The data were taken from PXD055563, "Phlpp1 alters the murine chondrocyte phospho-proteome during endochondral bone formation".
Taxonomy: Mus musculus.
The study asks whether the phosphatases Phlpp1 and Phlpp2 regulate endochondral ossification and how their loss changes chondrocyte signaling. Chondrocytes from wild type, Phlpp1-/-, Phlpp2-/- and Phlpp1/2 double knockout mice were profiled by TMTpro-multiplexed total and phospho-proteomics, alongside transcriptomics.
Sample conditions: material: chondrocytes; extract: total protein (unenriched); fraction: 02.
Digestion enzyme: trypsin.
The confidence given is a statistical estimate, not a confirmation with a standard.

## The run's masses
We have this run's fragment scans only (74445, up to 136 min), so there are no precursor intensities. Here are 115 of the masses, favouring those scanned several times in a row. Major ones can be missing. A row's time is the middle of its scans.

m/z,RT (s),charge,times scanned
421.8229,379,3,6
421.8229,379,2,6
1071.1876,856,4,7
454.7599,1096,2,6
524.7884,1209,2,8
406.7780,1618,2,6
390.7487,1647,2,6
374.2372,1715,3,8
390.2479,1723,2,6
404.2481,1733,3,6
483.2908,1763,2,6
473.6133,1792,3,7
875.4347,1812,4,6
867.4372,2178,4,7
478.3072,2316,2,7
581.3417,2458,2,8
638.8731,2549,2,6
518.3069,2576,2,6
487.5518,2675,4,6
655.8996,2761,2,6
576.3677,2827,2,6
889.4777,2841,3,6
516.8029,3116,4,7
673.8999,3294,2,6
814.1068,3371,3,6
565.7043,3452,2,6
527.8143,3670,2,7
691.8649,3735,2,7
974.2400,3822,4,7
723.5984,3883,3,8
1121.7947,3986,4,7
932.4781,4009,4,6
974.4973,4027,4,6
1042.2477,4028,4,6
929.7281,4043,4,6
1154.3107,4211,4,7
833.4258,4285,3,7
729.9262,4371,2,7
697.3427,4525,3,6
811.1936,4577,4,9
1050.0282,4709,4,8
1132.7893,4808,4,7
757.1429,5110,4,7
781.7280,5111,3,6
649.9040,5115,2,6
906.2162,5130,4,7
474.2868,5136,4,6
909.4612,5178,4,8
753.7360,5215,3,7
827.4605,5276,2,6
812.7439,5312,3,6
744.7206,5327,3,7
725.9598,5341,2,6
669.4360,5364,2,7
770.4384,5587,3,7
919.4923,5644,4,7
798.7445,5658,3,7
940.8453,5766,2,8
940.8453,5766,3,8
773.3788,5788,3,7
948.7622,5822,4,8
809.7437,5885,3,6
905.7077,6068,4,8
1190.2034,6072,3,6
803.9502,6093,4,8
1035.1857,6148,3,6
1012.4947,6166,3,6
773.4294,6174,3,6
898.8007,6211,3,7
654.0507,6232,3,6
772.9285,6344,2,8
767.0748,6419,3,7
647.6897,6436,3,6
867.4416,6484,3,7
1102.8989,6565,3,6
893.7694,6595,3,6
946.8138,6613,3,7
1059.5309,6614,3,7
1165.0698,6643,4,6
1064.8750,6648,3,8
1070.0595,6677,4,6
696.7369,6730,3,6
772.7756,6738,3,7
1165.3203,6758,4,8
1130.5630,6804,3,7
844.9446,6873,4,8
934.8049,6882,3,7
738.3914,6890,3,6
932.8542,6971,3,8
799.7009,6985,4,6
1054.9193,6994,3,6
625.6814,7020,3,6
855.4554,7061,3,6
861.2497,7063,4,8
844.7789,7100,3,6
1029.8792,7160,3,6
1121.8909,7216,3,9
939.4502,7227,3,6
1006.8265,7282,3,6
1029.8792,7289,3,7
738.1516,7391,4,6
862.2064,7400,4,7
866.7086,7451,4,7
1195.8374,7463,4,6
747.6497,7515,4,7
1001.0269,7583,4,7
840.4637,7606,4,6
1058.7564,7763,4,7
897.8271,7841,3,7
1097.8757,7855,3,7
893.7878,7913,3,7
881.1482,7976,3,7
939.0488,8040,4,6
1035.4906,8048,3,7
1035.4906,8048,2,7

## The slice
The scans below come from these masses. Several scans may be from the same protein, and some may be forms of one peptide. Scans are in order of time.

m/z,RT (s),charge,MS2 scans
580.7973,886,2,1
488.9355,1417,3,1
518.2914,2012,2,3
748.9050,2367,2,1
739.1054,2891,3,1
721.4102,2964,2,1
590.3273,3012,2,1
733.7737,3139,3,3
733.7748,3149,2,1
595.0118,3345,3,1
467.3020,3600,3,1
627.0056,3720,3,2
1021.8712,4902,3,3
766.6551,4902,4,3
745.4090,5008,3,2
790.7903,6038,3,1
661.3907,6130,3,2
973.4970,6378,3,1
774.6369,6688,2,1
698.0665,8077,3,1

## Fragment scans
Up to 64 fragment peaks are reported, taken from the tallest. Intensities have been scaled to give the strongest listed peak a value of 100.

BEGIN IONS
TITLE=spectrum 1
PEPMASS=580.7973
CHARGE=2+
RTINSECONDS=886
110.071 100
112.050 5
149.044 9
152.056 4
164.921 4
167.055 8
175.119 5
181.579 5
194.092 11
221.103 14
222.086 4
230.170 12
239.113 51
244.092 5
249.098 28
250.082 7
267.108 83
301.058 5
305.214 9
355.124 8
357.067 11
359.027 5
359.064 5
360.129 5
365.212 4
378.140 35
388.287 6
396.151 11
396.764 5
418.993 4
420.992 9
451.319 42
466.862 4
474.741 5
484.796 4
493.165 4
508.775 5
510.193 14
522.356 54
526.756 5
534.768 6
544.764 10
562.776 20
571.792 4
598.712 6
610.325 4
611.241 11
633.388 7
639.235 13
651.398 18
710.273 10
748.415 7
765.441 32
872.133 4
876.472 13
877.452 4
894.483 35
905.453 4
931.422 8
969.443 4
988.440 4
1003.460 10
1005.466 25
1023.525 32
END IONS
Assigned peaks: 451.319 -> y1 +K[TMTpro]; 522.356 -> y2 +A; 651.398 -> y3 +E; 765.441 -> y4 +N; 894.483 -> y5 +E; 1023.525 -> y6 +E; 267.108 -> b2 +HE; 396.151 -> b3 +E; 510.193 -> b4 +N; 639.235 -> b5 +E; 710.273 -> b6 +A; 633.388 -> y3-18; 748.415 -> y4-17; 876.472 -> y5-18; 877.452 -> y5-17; 249.098 -> b2-18; 378.140 -> b3-18; 493.165 -> b4-17; 239.113 -> a2; 611.241 -> a5; 571.792 -> parent-18^2+; 244.092 -> int(EN); 110.071 -> imm. H; 305.214 -> tag ion
Best candidate: HEENEAK[TMTpro]
Estimated confidence: 99%
From: Early endosome antigen 1 (Eea1, Q8BL66)

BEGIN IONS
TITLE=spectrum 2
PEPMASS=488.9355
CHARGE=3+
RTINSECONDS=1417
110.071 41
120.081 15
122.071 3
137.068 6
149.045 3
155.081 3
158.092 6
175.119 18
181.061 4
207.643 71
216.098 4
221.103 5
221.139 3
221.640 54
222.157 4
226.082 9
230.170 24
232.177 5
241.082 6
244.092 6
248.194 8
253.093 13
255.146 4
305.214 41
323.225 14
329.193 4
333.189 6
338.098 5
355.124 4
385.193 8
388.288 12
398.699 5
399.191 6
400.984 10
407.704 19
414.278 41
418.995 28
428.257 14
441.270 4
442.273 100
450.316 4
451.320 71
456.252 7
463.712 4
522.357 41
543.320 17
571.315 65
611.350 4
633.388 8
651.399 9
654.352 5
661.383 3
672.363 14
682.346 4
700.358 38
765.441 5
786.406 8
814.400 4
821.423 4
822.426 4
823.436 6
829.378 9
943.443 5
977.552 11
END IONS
Compared with scan 1, this peptide measures about 304.20 Da heavier. The peaks in common include that scan's y1, y2, y3 and y4. Moved by the same mass: that scan's b2 to 571.315, b3 to 700.358, b4 to 814.400, b5 to 943.443.
Assigned peaks: 451.320 -> y1 +K[TMTpro]; 522.357 -> y2 +A; 651.399 -> y3 +E; 765.441 -> y4 +N; 442.273 -> b1 +[TMTpro]-H; 221.640 -> b1^2+; 571.315 -> b2 +E; 700.358 -> b3 +E; 814.400 -> b4 +N; 407.704 -> b4^2+; 943.443 -> b5 +E; 633.388 -> y3-18; 682.346 -> b3-18; 398.699 -> b4-18^2+; 399.191 -> b4-17^2+; 463.712 -> b5-17^2+; 414.278 -> a1; 543.320 -> a2; 672.363 -> a3; 786.406 -> a4; 216.098 -> int(EN-28); 226.082 -> int(EN-18); 244.092 -> int(EN); 110.071 -> imm. H; 305.214 -> tag ion
Best candidate: [TMTpro]-HEENEAK[TMTpro]
Estimated confidence: 99%
From: Early endosome antigen 1 (Eea1, Q8BL66)

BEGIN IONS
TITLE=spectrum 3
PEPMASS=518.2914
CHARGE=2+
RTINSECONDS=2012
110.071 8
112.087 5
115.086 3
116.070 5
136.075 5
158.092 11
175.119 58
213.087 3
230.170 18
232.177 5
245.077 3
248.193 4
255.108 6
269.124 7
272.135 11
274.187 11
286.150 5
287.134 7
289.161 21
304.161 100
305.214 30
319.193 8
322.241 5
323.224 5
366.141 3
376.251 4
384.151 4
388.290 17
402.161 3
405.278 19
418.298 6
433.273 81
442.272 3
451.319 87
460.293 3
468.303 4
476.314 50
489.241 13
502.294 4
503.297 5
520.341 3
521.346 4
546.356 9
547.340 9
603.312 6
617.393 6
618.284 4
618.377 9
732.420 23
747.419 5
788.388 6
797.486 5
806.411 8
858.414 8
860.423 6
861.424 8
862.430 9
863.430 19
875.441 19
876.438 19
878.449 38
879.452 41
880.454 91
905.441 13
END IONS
Assigned peaks: none made
Best candidate: unassigned

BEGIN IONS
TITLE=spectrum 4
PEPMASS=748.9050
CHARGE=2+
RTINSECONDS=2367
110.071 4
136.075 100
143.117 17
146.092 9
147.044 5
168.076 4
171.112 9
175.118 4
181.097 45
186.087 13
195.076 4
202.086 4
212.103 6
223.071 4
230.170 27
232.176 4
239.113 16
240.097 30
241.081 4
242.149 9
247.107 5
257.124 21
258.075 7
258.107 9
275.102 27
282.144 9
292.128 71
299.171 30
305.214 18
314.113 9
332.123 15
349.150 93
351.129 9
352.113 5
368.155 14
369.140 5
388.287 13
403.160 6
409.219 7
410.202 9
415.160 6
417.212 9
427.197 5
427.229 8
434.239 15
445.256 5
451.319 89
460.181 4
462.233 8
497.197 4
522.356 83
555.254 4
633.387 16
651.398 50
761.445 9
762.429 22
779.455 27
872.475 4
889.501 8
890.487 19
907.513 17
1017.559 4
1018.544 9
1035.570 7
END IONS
Assigned peaks: 451.319 -> y1 +K[TMTpro]; 522.356 -> y2 +A; 651.398 -> y3 +E; 779.455 -> y4 +Q; 907.513 -> y5 +Q; 1035.570 -> y6 +Q; 292.128 -> b2 +YQ; 349.150 -> b3 +G; 462.233 -> b4 +L; 633.387 -> y3-18; 761.445 -> y4-18; 762.429 -> y4-17; 889.501 -> y5-18; 890.487 -> y5-17; 445.256 -> y5-18^2+; 1017.559 -> y6-18; 1018.544 -> y6-17; 275.102 -> b2-17; 332.123 -> b3-17; 434.239 -> a4; 143.117 -> int(GL-28); 171.112 -> int(GL); 186.087 -> int(QG); 240.097 -> int(QE-18); 242.149 -> int(LQ); 257.124 -> int(QQ); 258.107 -> int(QE); 299.171 -> int(QGL); 427.229 -> int(QGLQ); 136.075 -> imm. Y; 305.214 -> tag ion
Best candidate: YQGLQQQEAK[TMTpro]
Estimated confidence: 99%
From: Early endosome antigen 1 (Eea1, Q8BL66)

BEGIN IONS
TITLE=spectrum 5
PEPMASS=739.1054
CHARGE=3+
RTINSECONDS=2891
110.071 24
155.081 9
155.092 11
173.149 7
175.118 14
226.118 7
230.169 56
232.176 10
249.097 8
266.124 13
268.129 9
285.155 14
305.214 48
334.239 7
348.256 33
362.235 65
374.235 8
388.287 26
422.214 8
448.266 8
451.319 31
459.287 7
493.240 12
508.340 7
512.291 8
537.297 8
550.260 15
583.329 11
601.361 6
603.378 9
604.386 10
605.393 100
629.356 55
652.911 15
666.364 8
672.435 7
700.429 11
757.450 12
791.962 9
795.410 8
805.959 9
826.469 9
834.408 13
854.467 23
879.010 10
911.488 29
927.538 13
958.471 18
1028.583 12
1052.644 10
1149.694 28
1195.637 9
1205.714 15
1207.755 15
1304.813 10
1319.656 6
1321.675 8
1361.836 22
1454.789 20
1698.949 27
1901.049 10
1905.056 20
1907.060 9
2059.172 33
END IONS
Assigned peaks: 451.319 -> y1 +K[TMTpro]; 508.340 -> y2 +G; 605.393 -> y3 +P; 1207.755 -> y6 +P[Oxidation]GK[TMTpro]; 604.386 -> y6^2+; 1304.813 -> y7 +P; 652.911 -> y7^2+; 1361.836 -> y8 +G; 879.010 -> y12^2+; 927.538 -> y13^2+ +P; 362.235 -> b1 +[TMTpro]-G; 459.287 -> b2 +P; 629.356 -> b4 +P[Oxidation]G; 854.467 -> b6 +PQ; 911.488 -> b7 +G; 805.959 -> b11^2+; 334.239 -> a1; 601.361 -> a4; 826.469 -> a6; 268.129 -> int(PP[Oxidation]G); 493.240 -> int(PP[Oxidation]GPQ); 550.260 -> int(PP[Oxidation]GPQG); 603.378 -> int(P[Oxidation]GK[TMTpro]); 700.429 -> int(PP[Oxidation]GK[TMTpro]); 757.450 -> int(P[Oxidation]GK[TMTpro]PG); 305.214 -> tag ion
Best candidate: [TMTpro]-GPP[Oxidation]GPQGPP[Oxidation]GK[TMTpro]PGK[TMTpro]
Estimated confidence: 75%
From: Collagen, type IX, alpha 3 (Col9a3, A2ACT7), if the peptide is right

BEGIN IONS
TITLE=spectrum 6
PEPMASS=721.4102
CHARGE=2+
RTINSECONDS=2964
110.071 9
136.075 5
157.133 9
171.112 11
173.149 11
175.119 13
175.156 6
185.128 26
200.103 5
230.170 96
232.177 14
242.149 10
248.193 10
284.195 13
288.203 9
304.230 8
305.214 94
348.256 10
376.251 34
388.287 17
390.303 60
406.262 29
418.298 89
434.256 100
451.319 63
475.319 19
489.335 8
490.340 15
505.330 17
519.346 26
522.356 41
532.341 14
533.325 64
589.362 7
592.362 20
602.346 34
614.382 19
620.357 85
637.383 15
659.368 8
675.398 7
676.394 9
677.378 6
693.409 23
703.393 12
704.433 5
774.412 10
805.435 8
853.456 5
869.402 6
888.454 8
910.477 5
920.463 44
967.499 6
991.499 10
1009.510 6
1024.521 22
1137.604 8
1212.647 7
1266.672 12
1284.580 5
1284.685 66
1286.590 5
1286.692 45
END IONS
Assigned peaks: 451.319 -> y1 +K[TMTpro]; 522.356 -> y2 +A; 637.383 -> y3 +D; 853.456 -> y5 +SE; 910.477 -> y6 +G; 967.499 -> y7 +G; 1024.521 -> y8 +G; 418.298 -> b1 +[TMTpro]-L; 475.319 -> b2 +G; 532.341 -> b3 +G; 589.362 -> b4 +G; 676.394 -> b5 +S; 805.435 -> b6 +E; 920.463 -> b7 +D; 991.499 -> b8 +A; 505.330 -> y2-17; 620.357 -> y3-17; 390.303 -> a1; 305.214 -> tag ion
Best candidate: [TMTpro]-LGGGSEDAK[TMTpro]
Estimated confidence: 99%
From: RAC-alpha serine/threonine-protein kinase (Akt1, P31750)

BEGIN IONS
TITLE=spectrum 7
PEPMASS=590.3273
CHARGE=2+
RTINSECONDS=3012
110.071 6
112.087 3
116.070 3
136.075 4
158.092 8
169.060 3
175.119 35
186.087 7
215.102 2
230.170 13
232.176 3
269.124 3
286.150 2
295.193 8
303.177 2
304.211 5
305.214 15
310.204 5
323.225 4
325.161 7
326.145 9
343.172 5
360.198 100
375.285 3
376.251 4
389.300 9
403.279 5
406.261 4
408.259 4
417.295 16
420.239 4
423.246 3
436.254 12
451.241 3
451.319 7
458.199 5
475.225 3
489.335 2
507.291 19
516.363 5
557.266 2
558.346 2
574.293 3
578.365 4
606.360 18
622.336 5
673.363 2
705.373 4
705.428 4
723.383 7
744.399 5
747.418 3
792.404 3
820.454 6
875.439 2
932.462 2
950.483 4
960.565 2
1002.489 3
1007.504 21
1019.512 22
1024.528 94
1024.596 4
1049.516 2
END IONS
Assigned peaks: 175.119 -> y1 +R; 303.177 -> y2 +Q; 360.198 -> y3 +G; 475.225 -> y4 +D; 574.293 -> y5 +V; 673.363 -> y6 +V; 744.399 -> y7 +A; 436.254 -> b1 +[TMTpro]-M; 507.291 -> b2 +A; 606.360 -> b3 +V; 705.428 -> b4 +V; 820.454 -> b5 +D; 158.092 -> y1-17; 286.150 -> y2-17; 343.172 -> y3-17; 458.199 -> y4-17; 557.266 -> y5-17; 408.259 -> a1; 578.365 -> a3; 186.087 -> int(GQ); 215.102 -> int(VD); 112.087 -> imm. R-17; 305.214 -> tag ion
Best candidate: [TMTpro]-MAVVDGQR
Estimated confidence: 99%
From: DNA mismatch repair protein Msh2 (Msh2, P43247)

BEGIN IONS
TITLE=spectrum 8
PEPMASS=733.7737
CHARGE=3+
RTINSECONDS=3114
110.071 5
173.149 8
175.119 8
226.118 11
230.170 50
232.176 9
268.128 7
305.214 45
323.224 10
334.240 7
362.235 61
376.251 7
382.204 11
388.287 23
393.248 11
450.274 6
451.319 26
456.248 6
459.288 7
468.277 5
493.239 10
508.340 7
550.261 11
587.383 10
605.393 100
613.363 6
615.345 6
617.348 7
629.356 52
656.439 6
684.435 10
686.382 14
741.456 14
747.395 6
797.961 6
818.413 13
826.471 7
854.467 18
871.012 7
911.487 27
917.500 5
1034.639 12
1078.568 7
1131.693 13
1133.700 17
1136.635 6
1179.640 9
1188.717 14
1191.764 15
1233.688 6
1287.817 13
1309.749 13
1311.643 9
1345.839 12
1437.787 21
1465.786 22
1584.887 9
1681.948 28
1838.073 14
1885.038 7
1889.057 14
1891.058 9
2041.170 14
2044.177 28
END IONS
Assigned peaks: 451.319 -> y1 +K[TMTpro]; 508.340 -> y2 +G; 605.393 -> y3 +P; 1191.764 -> y6 +PGK[TMTpro]; 1345.839 -> y8 +GP; 871.012 -> y12^2+; 1838.073 -> y13 +P; 613.363 -> y13^3+; 362.235 -> b1 +[TMTpro]-G; 459.288 -> b2 +P; 629.356 -> b4 +P[Oxidation]G; 854.467 -> b6 +PQ; 911.487 -> b7 +G; 797.961 -> b11^2+; 587.383 -> y3-18; 334.240 -> a1; 826.471 -> a6; 268.128 -> int(PP[Oxidation]G); 493.239 -> int(PP[Oxidation]GPQ); 550.261 -> int(PP[Oxidation]GPQG); 684.435 -> int(PPGK[TMTpro]); 741.456 -> int(PGK[TMTpro]PG); 305.214 -> tag ion
Best candidate: [TMTpro]-GPP[Oxidation]GPQGPPGK[TMTpro]PGK[TMTpro]
Estimated confidence: 70%
From: Collagen, type IX, alpha 3 (Col9a3, A2ACT7), if the peptide is right

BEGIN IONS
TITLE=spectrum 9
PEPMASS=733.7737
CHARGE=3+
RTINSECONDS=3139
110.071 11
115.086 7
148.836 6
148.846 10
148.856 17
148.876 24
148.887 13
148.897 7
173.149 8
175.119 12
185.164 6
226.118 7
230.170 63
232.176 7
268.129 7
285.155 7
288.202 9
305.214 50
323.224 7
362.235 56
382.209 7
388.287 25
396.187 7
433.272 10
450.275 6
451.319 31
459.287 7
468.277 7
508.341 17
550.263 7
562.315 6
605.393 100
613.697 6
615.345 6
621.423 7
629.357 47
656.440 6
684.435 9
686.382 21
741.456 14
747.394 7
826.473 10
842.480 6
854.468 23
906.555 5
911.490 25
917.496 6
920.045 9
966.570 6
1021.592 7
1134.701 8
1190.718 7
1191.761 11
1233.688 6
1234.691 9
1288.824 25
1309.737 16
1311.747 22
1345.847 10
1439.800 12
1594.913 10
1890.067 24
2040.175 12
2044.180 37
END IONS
Assigned peaks: 451.319 -> y1 +K[TMTpro]; 508.341 -> y2 +G; 605.393 -> y3 +P; 1191.761 -> y6 +PGK[TMTpro]; 1288.824 -> y7 +P; 1345.847 -> y8 +G; 362.235 -> b1 +[TMTpro]-G; 459.287 -> b2 +P; 629.357 -> b4 +P[Oxidation]G; 854.468 -> b6 +PQ; 911.490 -> b7 +G; 1594.913 -> b11; 826.473 -> a6; 268.129 -> int(PP[Oxidation]G); 396.187 -> int(P[Oxidation]GPQ); 550.263 -> int(PP[Oxidation]GPQG); 684.435 -> int(PPGK[TMTpro]); 741.456 -> int(PGK[TMTpro]PG); 305.214 -> tag ion
Best candidate: [TMTpro]-GPP[Oxidation]GPQGPPGK[TMTpro]PGK[TMTpro]
Estimated confidence: 75%
From: Collagen, type IX, alpha 3 (Col9a3, A2ACT7), if the peptide is right

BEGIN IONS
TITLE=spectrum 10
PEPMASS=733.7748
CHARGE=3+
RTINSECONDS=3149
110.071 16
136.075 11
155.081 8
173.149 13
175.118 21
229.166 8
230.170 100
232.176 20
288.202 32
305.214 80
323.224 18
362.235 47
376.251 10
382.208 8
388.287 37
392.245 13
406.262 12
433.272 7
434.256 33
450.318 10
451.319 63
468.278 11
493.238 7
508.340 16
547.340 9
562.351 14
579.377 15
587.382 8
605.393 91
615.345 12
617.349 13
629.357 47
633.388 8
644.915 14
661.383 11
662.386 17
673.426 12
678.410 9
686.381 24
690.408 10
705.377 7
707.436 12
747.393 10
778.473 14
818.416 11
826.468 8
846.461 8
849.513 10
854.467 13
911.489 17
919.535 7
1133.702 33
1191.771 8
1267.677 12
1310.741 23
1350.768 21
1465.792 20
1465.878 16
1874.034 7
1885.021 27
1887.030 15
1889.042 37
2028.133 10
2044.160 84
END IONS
Assigned peaks: 451.319 -> y1 +K[TMTpro]; 508.340 -> y2 +G; 605.393 -> y3 +P; 1191.771 -> y6 +PGK[TMTpro]; 644.915 -> y7^2+ +P; 673.426 -> y8^2+ +G; 919.535 -> y13^2+; 362.235 -> b1 +[TMTpro]-G; 629.357 -> b4 +PP[Oxidation]G; 854.467 -> b6 +PQ; 911.489 -> b7 +G; 587.382 -> y3-18; 826.468 -> a6; 493.238 -> int(PP[Oxidation]GPQ); 305.214 -> tag ion
Best candidate: [TMTpro]-GPP[Oxidation]GPQGPPGK[TMTpro]PGK[TMTpro]
Estimated confidence: 70%
From: Collagen, type IX, alpha 3 (Col9a3, A2ACT7), if the peptide is right

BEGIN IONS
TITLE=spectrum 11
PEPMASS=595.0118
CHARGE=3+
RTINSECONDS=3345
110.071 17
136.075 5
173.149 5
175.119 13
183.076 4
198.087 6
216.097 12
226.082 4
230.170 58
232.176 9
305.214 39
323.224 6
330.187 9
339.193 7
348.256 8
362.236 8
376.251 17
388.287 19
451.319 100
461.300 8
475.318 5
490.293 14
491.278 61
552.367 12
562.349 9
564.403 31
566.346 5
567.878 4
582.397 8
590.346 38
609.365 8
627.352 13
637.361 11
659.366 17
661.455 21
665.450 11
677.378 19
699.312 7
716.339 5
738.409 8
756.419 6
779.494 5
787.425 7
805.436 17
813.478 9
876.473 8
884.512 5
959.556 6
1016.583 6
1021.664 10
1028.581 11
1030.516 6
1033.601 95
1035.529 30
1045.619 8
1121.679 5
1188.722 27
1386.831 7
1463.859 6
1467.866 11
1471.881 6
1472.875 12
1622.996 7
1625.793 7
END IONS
Assigned peaks: 451.319 -> y1 +K[TMTpro]; 564.403 -> y2 +L; 665.450 -> y3 +T; 779.494 -> y4 +N; 362.236 -> b1 +[TMTpro]-G; 491.278 -> b2 +E; 590.346 -> b3 +V; 677.378 -> b4 +S; 805.436 -> b5 +Q; 876.473 -> b6 +A; 659.366 -> b4-18; 787.425 -> b5-18; 562.349 -> a3; 305.214 -> tag ion
Best candidate: [TMTpro]-GEVSQAQNTLK[TMTpro]
Estimated confidence: 99%
From: Early endosome antigen 1 (Eea1, Q8BL66)

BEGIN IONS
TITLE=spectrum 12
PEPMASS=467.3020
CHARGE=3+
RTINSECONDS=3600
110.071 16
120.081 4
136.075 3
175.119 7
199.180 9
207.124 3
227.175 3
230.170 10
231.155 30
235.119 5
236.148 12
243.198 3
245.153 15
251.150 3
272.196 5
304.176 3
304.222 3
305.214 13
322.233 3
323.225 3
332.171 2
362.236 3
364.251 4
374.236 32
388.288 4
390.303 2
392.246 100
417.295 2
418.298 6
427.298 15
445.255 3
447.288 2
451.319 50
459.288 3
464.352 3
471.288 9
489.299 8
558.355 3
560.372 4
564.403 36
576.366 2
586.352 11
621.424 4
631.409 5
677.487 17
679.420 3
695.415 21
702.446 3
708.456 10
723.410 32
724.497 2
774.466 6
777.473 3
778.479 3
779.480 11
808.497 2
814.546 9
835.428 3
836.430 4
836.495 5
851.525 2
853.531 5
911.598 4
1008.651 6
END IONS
Assigned peaks: 451.319 -> y1 +K[TMTpro]; 564.403 -> y2 +I; 677.487 -> y3 +L; 814.546 -> y4 +H; 911.598 -> y5 +P; 1008.651 -> y6 +P; 392.246 -> b1 +[TMTpro]-S; 489.299 -> b2 +P; 586.352 -> b3 +P; 723.410 -> b4 +H; 836.495 -> b5 +L; 471.288 -> b2-18; 364.251 -> a1; 558.355 -> a3; 695.415 -> a4; 808.497 -> a5; 199.180 -> int(LI-28); 207.124 -> int(PH-28); 227.175 -> int(LI); 235.119 -> int(PH); 251.150 -> int(HL); 332.171 -> int(PPH); 445.255 -> int(PPHL); 110.071 -> imm. H; 305.214 -> tag ion
Best candidate: [TMTpro]-SPPHLIK[TMTpro]
Estimated confidence: 95%
From: Polypeptide N-acetylgalactosaminyltransferase 2 (Galnt2, Q6PB93) (or a close relative)

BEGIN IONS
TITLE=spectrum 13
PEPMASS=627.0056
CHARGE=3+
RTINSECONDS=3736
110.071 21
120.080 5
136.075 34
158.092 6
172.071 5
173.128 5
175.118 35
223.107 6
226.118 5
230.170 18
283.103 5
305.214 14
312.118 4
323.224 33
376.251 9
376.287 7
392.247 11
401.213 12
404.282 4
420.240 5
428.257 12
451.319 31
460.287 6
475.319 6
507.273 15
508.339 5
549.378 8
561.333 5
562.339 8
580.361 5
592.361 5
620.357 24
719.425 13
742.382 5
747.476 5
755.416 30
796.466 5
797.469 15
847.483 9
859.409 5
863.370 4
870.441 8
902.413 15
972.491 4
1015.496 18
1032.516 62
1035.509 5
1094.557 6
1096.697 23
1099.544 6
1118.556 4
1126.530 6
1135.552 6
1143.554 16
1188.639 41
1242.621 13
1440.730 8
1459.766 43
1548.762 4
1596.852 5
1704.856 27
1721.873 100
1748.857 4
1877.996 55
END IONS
Assigned peaks: 175.118 -> y1 +R; 401.213 -> y3 +PE; 1032.516 -> y8; 1459.766 -> y12; 420.240 -> b1 +[TMTpro]-D; 507.273 -> b2 +S; 620.357 -> b3 +I; 719.425 -> b4 +V; 847.483 -> b5 +Q; 158.092 -> y1-17; 742.382 -> y6-17; 902.413 -> y7-17; 1015.496 -> y8-17; 1143.554 -> y9-17; 1242.621 -> y10-17; 392.247 -> a1; 592.361 -> a3; 305.214 -> tag ion
Best candidate: [TMTpro]-DSIVQLC[Carbamidomethyl]TTRPER
Estimated confidence: 99%
From: cAMP-dependent protein kinase type I-alpha regulatory subunit (Prkar1a, Q9DBC7)

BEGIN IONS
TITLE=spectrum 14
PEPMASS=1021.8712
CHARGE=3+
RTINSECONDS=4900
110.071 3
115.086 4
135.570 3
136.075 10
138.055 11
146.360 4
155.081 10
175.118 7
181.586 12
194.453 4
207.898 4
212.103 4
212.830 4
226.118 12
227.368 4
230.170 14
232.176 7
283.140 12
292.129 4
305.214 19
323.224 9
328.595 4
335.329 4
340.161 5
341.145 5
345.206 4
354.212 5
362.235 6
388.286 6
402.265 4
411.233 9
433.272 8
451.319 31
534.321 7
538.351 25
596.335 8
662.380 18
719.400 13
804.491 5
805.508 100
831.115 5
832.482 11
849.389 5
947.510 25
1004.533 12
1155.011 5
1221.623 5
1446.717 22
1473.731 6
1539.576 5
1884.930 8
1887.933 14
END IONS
Assigned peaks: 451.319 -> y1 +K[TMTpro]; 538.351 -> y2 +S; 805.508 -> y5 +PGI; 362.235 -> b1 +[TMTpro]-G; 433.272 -> b2 +A; 534.321 -> b3 +T; 662.380 -> b5 +GA; 719.400 -> b6 +G; 832.482 -> b7 +L; 947.510 -> b8 +D; 1004.533 -> b9 +G; 804.491 -> a7; 155.081 -> int(GP); 226.118 -> int(PQ); 283.140 -> int(QGP); 292.129 -> int(YQ); 340.161 -> int(GPQG); 341.145 -> int(DGPA); 136.075 -> imm. Y; 305.214 -> tag ion
Best candidate: [TMTpro]-GATGAGLDGPAGDQGYQGPQGVPGISK[TMTpro]
Estimated confidence: 90%
From: Collagen, type IX, alpha 3 (Col9a3, A2ACT7)

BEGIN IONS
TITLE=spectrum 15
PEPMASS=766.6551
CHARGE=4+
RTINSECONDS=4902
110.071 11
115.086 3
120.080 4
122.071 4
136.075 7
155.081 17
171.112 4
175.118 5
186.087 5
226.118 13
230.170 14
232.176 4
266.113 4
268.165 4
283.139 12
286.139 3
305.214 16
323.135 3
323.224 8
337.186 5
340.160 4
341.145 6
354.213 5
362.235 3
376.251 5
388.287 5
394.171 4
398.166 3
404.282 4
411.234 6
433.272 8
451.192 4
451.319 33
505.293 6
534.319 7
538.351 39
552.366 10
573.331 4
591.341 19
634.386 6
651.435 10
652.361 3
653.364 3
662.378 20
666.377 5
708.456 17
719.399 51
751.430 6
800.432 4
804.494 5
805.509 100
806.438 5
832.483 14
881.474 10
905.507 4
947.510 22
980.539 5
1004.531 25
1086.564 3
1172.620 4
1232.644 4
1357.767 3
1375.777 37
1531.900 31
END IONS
The same neutral mass as scan 14, in a different charge state and at about the same time. Shared peaks include that scan's b5, b6, b7, b8, b9, y1, y2 and y5.
Assigned peaks: 451.319 -> y1 +K[TMTpro]; 538.351 -> y2 +S; 651.435 -> y3 +I; 708.456 -> y4 +G; 805.509 -> y5 +P; 362.235 -> b1 +[TMTpro]-G; 433.272 -> b2 +A; 534.319 -> b3 +T; 591.341 -> b4 +G; 662.378 -> b5 +A; 719.399 -> b6 +G; 832.483 -> b7 +L; 947.510 -> b8 +D; 1004.531 -> b9 +G; 1172.620 -> b11 +PA; 573.331 -> b4-18; 634.386 -> a5; 155.081 -> int(GP); 171.112 -> int(GL); 186.087 -> int(QG); 226.118 -> int(PQ); 268.165 -> int(PGI); 283.139 -> int(QGP); 286.139 -> int(GLD); 340.160 -> int(GPQG); 341.145 -> int(DGPA); 136.075 -> imm. Y; 305.214 -> tag ion
Best candidate: [TMTpro]-GATGAGLDGPAGDQGYQGPQGVPGISK[TMTpro]
Estimated confidence: 99%
From: Collagen, type IX, alpha 3 (Col9a3, A2ACT7)

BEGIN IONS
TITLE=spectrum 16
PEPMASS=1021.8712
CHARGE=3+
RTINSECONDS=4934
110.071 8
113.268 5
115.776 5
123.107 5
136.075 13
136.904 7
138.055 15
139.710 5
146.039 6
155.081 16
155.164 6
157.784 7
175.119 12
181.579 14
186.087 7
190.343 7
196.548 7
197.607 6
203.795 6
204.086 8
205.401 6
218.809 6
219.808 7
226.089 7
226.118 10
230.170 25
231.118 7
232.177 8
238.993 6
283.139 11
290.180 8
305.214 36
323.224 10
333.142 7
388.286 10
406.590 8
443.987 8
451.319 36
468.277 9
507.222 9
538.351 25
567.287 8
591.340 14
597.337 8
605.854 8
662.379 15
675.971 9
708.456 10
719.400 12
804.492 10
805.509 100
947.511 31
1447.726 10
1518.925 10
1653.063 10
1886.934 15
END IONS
The same precursor as scan 14. The peaks in common include scan 14's b5, b6, b8, y1, y2 and y5.
Assigned peaks: 451.319 -> y1 +K[TMTpro]; 538.351 -> y2 +S; 708.456 -> y4 +GI; 805.509 -> y5 +P; 591.340 -> b4; 662.379 -> b5 +A; 719.400 -> b6 +G; 947.511 -> b8 +LD; 186.087 -> int(GAG); 226.118 -> int(GPA); 283.139 -> int(QGP); 136.075 -> imm. Y; 305.214 -> tag ion
Best candidate: [TMTpro]-GATGAGLDGPAGDQGYQGPQGVPGISK[TMTpro]
Estimated confidence: 90%
From: Collagen, type IX, alpha 3 (Col9a3, A2ACT7)

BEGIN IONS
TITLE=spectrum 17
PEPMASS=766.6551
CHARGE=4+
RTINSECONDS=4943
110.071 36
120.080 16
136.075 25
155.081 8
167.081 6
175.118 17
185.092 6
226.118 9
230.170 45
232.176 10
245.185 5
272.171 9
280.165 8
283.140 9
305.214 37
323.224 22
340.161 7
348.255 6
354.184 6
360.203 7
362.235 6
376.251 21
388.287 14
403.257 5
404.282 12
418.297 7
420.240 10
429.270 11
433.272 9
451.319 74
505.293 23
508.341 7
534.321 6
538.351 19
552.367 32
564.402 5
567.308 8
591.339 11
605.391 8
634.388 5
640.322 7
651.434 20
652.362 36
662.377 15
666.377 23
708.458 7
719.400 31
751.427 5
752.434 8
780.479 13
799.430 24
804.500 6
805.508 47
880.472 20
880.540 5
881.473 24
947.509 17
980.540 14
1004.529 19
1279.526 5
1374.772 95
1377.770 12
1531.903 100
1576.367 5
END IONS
The same precursor as scan 15. Recurring here: that scan's b6, b8, b9, y1, y2, y3, y4 and y5.
Assigned peaks: 451.319 -> y1 +K[TMTpro]; 538.351 -> y2 +S; 651.434 -> y3 +I; 708.458 -> y4 +G; 805.508 -> y5 +P; 403.257 -> y5^2+; 362.235 -> b1 +[TMTpro]-G; 433.272 -> b2 +A; 534.321 -> b3 +T; 591.339 -> b4 +G; 662.377 -> b5 +A; 719.400 -> b6 +G; 947.509 -> b8 +LD; 1004.529 -> b9 +G; 226.118 -> int(GPA); 283.140 -> int(QGP); 340.161 -> int(GPQG); 136.075 -> imm. Y; 305.214 -> tag ion
Best candidate: [TMTpro]-GATGAGLDGPAGDQGYQGPQGVPGISK[TMTpro]
Estimated confidence: 99%
From: Collagen, type IX, alpha 3 (Col9a3, A2ACT7)

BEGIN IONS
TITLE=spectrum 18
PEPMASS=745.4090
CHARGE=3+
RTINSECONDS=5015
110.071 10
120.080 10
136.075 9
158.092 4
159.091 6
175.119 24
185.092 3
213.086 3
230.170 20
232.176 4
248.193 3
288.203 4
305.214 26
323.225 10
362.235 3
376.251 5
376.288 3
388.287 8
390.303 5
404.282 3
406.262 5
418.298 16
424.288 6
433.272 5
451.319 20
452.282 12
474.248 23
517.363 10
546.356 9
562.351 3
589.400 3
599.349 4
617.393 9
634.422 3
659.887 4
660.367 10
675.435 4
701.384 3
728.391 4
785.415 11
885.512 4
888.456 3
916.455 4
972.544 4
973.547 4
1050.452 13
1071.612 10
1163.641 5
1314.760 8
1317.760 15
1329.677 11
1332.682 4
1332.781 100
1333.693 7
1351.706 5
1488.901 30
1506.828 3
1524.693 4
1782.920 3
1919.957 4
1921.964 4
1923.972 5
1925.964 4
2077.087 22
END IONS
Assigned peaks: 175.119 -> y1 +R; 660.367 -> y6; 659.887 -> y9^2+ +PEK[TMTpro]; 1506.828 -> y11 +GM; 1782.920 -> y13 +FE; 452.282 -> b1 +[TMTpro]-F; 599.349 -> b2 +F; 728.391 -> b3 +E; 785.415 -> b4 +G; 916.455 -> b5 +M; 158.092 -> y1-17; 424.288 -> a1; 888.456 -> a5; 120.080 -> imm. F; 305.214 -> tag ion
Best candidate: [TMTpro]-FFEGMPEK[TMTpro]PSTTVR
Estimated confidence: 99%
From: DNA mismatch repair protein Msh2 (Msh2, P43247)
Probably co-isolated: [TMTpro]-LVSAAASPSLIR (2+), giving 288.203 -> y2; 517.363 -> b2; 675.435 -> b4; 885.512 -> y9; 972.544 -> y10; 1071.612 -> y11

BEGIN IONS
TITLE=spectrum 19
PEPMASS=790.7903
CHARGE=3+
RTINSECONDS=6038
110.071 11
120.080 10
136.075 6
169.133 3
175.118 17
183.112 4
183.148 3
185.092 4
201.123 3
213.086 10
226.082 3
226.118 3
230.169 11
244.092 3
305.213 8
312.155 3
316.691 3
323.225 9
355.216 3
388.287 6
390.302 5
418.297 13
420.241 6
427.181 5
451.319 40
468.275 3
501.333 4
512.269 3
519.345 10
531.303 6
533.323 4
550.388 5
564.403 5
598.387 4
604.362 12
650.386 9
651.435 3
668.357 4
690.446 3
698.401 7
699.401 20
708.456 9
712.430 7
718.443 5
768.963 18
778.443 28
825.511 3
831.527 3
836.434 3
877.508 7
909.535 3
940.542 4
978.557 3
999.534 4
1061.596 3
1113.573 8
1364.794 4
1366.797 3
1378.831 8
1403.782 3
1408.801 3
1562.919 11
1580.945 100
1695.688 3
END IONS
Assigned peaks: 451.319 -> y1 +K[TMTpro]; 550.388 -> y2 +V; 651.435 -> y3 +T; 708.456 -> y4 +G; 418.297 -> b1 +[TMTpro]-L; 519.345 -> b2 +T; 650.386 -> b3 +M; 778.443 -> b4 +Q; 877.508 -> b5 +V; 978.557 -> b6 +T; 690.446 -> y4-18; 501.333 -> b2-18; 1061.596 -> b7-18; 390.302 -> a1; 305.213 -> tag ion
Best candidate: [TMTpro]-LTMQVTTLNENLGTVK[TMTpro]
Estimated confidence: 99%
From: Early endosome antigen 1 (Eea1, Q8BL66)

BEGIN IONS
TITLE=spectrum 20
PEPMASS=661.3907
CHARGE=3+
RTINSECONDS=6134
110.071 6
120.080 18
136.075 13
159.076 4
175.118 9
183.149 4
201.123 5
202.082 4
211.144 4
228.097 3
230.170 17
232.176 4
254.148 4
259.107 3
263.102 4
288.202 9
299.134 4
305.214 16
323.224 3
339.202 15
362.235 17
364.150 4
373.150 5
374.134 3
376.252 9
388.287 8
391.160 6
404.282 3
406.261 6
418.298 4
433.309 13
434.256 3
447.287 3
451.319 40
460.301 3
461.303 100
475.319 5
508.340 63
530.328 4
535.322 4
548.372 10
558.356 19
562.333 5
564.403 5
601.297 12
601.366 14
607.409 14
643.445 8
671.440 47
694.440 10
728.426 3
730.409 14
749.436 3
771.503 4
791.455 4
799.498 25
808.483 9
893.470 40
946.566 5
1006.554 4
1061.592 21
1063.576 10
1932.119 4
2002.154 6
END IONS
Assigned peaks: 451.319 -> y1 +K[TMTpro]; 508.340 -> y2 +G; 607.409 -> y3 +V; 694.440 -> y4 +S; 808.483 -> y5 +N; 362.235 -> b1 +[TMTpro]-G; 461.303 -> b2 +V; 558.356 -> b3 +P; 671.440 -> b4 +L; 799.498 -> b5 +Q; 946.566 -> b6 +F; 1061.592 -> b7 +D; 791.455 -> y5-17; 433.309 -> a2; 643.445 -> a4; 771.503 -> a5; 183.149 -> int(PL-28); 202.082 -> int(NS); 211.144 -> int(PL); 263.102 -> int(FD); 339.202 -> int(PLQ); 391.160 -> int(QFD); 601.297 -> int(PLQFD); 120.080 -> imm. F; 305.214 -> tag ion
Best candidate: [TMTpro]-GVPLQFDINSVGK[TMTpro]
Estimated confidence: 99%
From: UAP56-interacting factor (Fyttd1, Q91Z49)

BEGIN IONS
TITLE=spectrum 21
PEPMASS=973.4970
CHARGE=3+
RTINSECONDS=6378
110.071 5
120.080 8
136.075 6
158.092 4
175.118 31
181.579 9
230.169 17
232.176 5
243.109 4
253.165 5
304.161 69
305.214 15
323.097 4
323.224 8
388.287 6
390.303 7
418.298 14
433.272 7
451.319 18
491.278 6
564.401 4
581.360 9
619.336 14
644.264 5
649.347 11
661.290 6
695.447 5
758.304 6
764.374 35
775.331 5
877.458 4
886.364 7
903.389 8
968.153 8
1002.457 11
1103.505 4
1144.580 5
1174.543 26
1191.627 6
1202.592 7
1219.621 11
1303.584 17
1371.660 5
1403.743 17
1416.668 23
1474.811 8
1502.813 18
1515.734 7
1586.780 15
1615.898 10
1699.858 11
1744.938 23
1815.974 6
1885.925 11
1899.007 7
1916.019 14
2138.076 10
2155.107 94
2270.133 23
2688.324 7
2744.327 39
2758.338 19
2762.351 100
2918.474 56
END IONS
Assigned peaks: 175.118 -> y1 +R; 304.161 -> y2 +E; 661.290 -> y5 +NQD; 775.331 -> y6 +N; 903.389 -> y7 +Q; 1002.457 -> y8 +V; 1103.505 -> y9 +T; 1174.543 -> y10 +A; 1303.584 -> y11 +E; 1416.668 -> y12 +L; 1515.734 -> y13 +V; 1586.780 -> y14 +A; 1699.858 -> y15 +I; 1885.925 -> y17 +GE; 2155.107 -> y19 +LR; 2270.133 -> y20 +D; 433.272 -> b1 +[TMTpro]-Q; 649.347 -> b3 +TD; 764.374 -> b4 +D; 877.458 -> b5 +L; 1219.621 -> b8 +RGE; 1403.743 -> b10 +IA; 1502.813 -> b11 +V; 1615.898 -> b12 +L; 1744.938 -> b13 +E; 1815.974 -> b14 +A; 158.092 -> y1-17; 644.264 -> y5-17; 758.304 -> y6-17; 886.364 -> y7-17; 2138.076 -> y19-17; 1202.592 -> b8-17; 1899.007 -> b15-18; 1191.627 -> a8; 1474.811 -> a11; 2918.474 -> parent; 243.109 -> int(QN); 305.214 -> tag ion
Best candidate: [TMTpro]-QTDDLRGEIAVLEATVQNNQDER
Estimated confidence: 99%
From: Early endosome antigen 1 (Eea1, Q8BL66)

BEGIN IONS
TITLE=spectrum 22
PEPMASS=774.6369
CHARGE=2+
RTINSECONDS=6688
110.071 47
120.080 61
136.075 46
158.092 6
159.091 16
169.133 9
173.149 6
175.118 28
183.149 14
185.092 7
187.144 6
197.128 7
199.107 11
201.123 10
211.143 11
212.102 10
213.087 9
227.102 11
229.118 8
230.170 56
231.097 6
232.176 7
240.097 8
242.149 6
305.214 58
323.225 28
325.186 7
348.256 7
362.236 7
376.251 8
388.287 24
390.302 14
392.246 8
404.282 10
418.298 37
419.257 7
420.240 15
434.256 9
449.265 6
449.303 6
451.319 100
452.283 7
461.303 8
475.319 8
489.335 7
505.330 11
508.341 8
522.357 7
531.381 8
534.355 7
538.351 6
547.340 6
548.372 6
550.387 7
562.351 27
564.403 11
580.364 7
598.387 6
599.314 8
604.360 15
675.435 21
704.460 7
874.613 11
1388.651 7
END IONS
Assigned peaks: none made
Best candidate: unassigned

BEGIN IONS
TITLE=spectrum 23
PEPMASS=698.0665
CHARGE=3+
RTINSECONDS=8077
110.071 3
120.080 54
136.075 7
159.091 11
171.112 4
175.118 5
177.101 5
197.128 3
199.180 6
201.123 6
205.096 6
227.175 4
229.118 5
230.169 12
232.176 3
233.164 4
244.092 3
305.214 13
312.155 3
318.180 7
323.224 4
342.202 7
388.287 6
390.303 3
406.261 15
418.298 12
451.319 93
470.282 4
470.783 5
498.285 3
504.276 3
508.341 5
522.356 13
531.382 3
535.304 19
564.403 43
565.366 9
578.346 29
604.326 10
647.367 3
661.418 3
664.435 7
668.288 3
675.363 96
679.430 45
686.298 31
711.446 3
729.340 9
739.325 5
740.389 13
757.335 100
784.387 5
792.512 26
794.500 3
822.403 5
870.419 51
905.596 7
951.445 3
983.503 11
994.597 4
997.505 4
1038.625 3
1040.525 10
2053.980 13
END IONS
Assigned peaks: none made
Best candidate: unidentified

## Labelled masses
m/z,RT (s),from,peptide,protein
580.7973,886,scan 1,HEENEAK[TMTpro],Eea1
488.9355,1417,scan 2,[TMTpro]-HEENEAK[TMTpro],Eea1
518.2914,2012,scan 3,unassigned,-
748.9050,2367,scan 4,YQGLQQQEAK[TMTpro],Eea1
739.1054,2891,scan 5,[TMTpro]-GPP[Oxidation]GPQGPP[Oxidation]GK[TMTpro]PGK[TMTpro] (uncertain),"Col9a3, if the peptide is right"
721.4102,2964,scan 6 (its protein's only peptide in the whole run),[TMTpro]-LGGGSEDAK[TMTpro],Akt1 (rests on one peptide)
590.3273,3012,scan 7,[TMTpro]-MAVVDGQR,Msh2
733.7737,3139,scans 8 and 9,[TMTpro]-GPP[Oxidation]GPQGPPGK[TMTpro]PGK[TMTpro] (uncertain),"Col9a3, if the peptide is right"
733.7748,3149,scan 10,[TMTpro]-GPP[Oxidation]GPQGPPGK[TMTpro]PGK[TMTpro] (uncertain),"Col9a3, if the peptide is right"
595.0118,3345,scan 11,[TMTpro]-GEVSQAQNTLK[TMTpro],Eea1
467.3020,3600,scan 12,[TMTpro]-SPPHLIK[TMTpro],Galnt2 (or a close relative)
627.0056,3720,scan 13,[TMTpro]-DSIVQLC[Carbamidomethyl]TTRPER,Prkar1a
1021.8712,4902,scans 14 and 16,[TMTpro]-GATGAGLDGPAGDQGYQGPQGVPGISK[TMTpro],Col9a3
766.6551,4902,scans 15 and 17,[TMTpro]-GATGAGLDGPAGDQGYQGPQGVPGISK[TMTpro],Col9a3
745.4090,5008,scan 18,[TMTpro]-FFEGMPEK[TMTpro]PSTTVR,Msh2
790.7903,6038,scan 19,[TMTpro]-LTMQVTTLNENLGTVK[TMTpro],Eea1
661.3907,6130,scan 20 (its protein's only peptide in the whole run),[TMTpro]-GVPLQFDINSVGK[TMTpro],Fyttd1 (rests on one peptide)
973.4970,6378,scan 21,[TMTpro]-QTDDLRGEIAVLEATVQNNQDER,Eea1
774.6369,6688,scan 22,unassigned,-
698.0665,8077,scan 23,unassigned,-

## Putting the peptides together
- Scans 1, 2, 4, 11, 19 and 21: 5 peptides of Early endosome antigen 1 (Eea1, Q8BL66). These scans cover residues 116-125, 938-948, 1232-1254 and 1270-1292 of its 1411 residues.
- Scans 7 and 18: 2 peptides of DNA mismatch repair protein Msh2 (Msh2, P43247). These scans cover residues 22-35 and 152-159 of its 935 residues.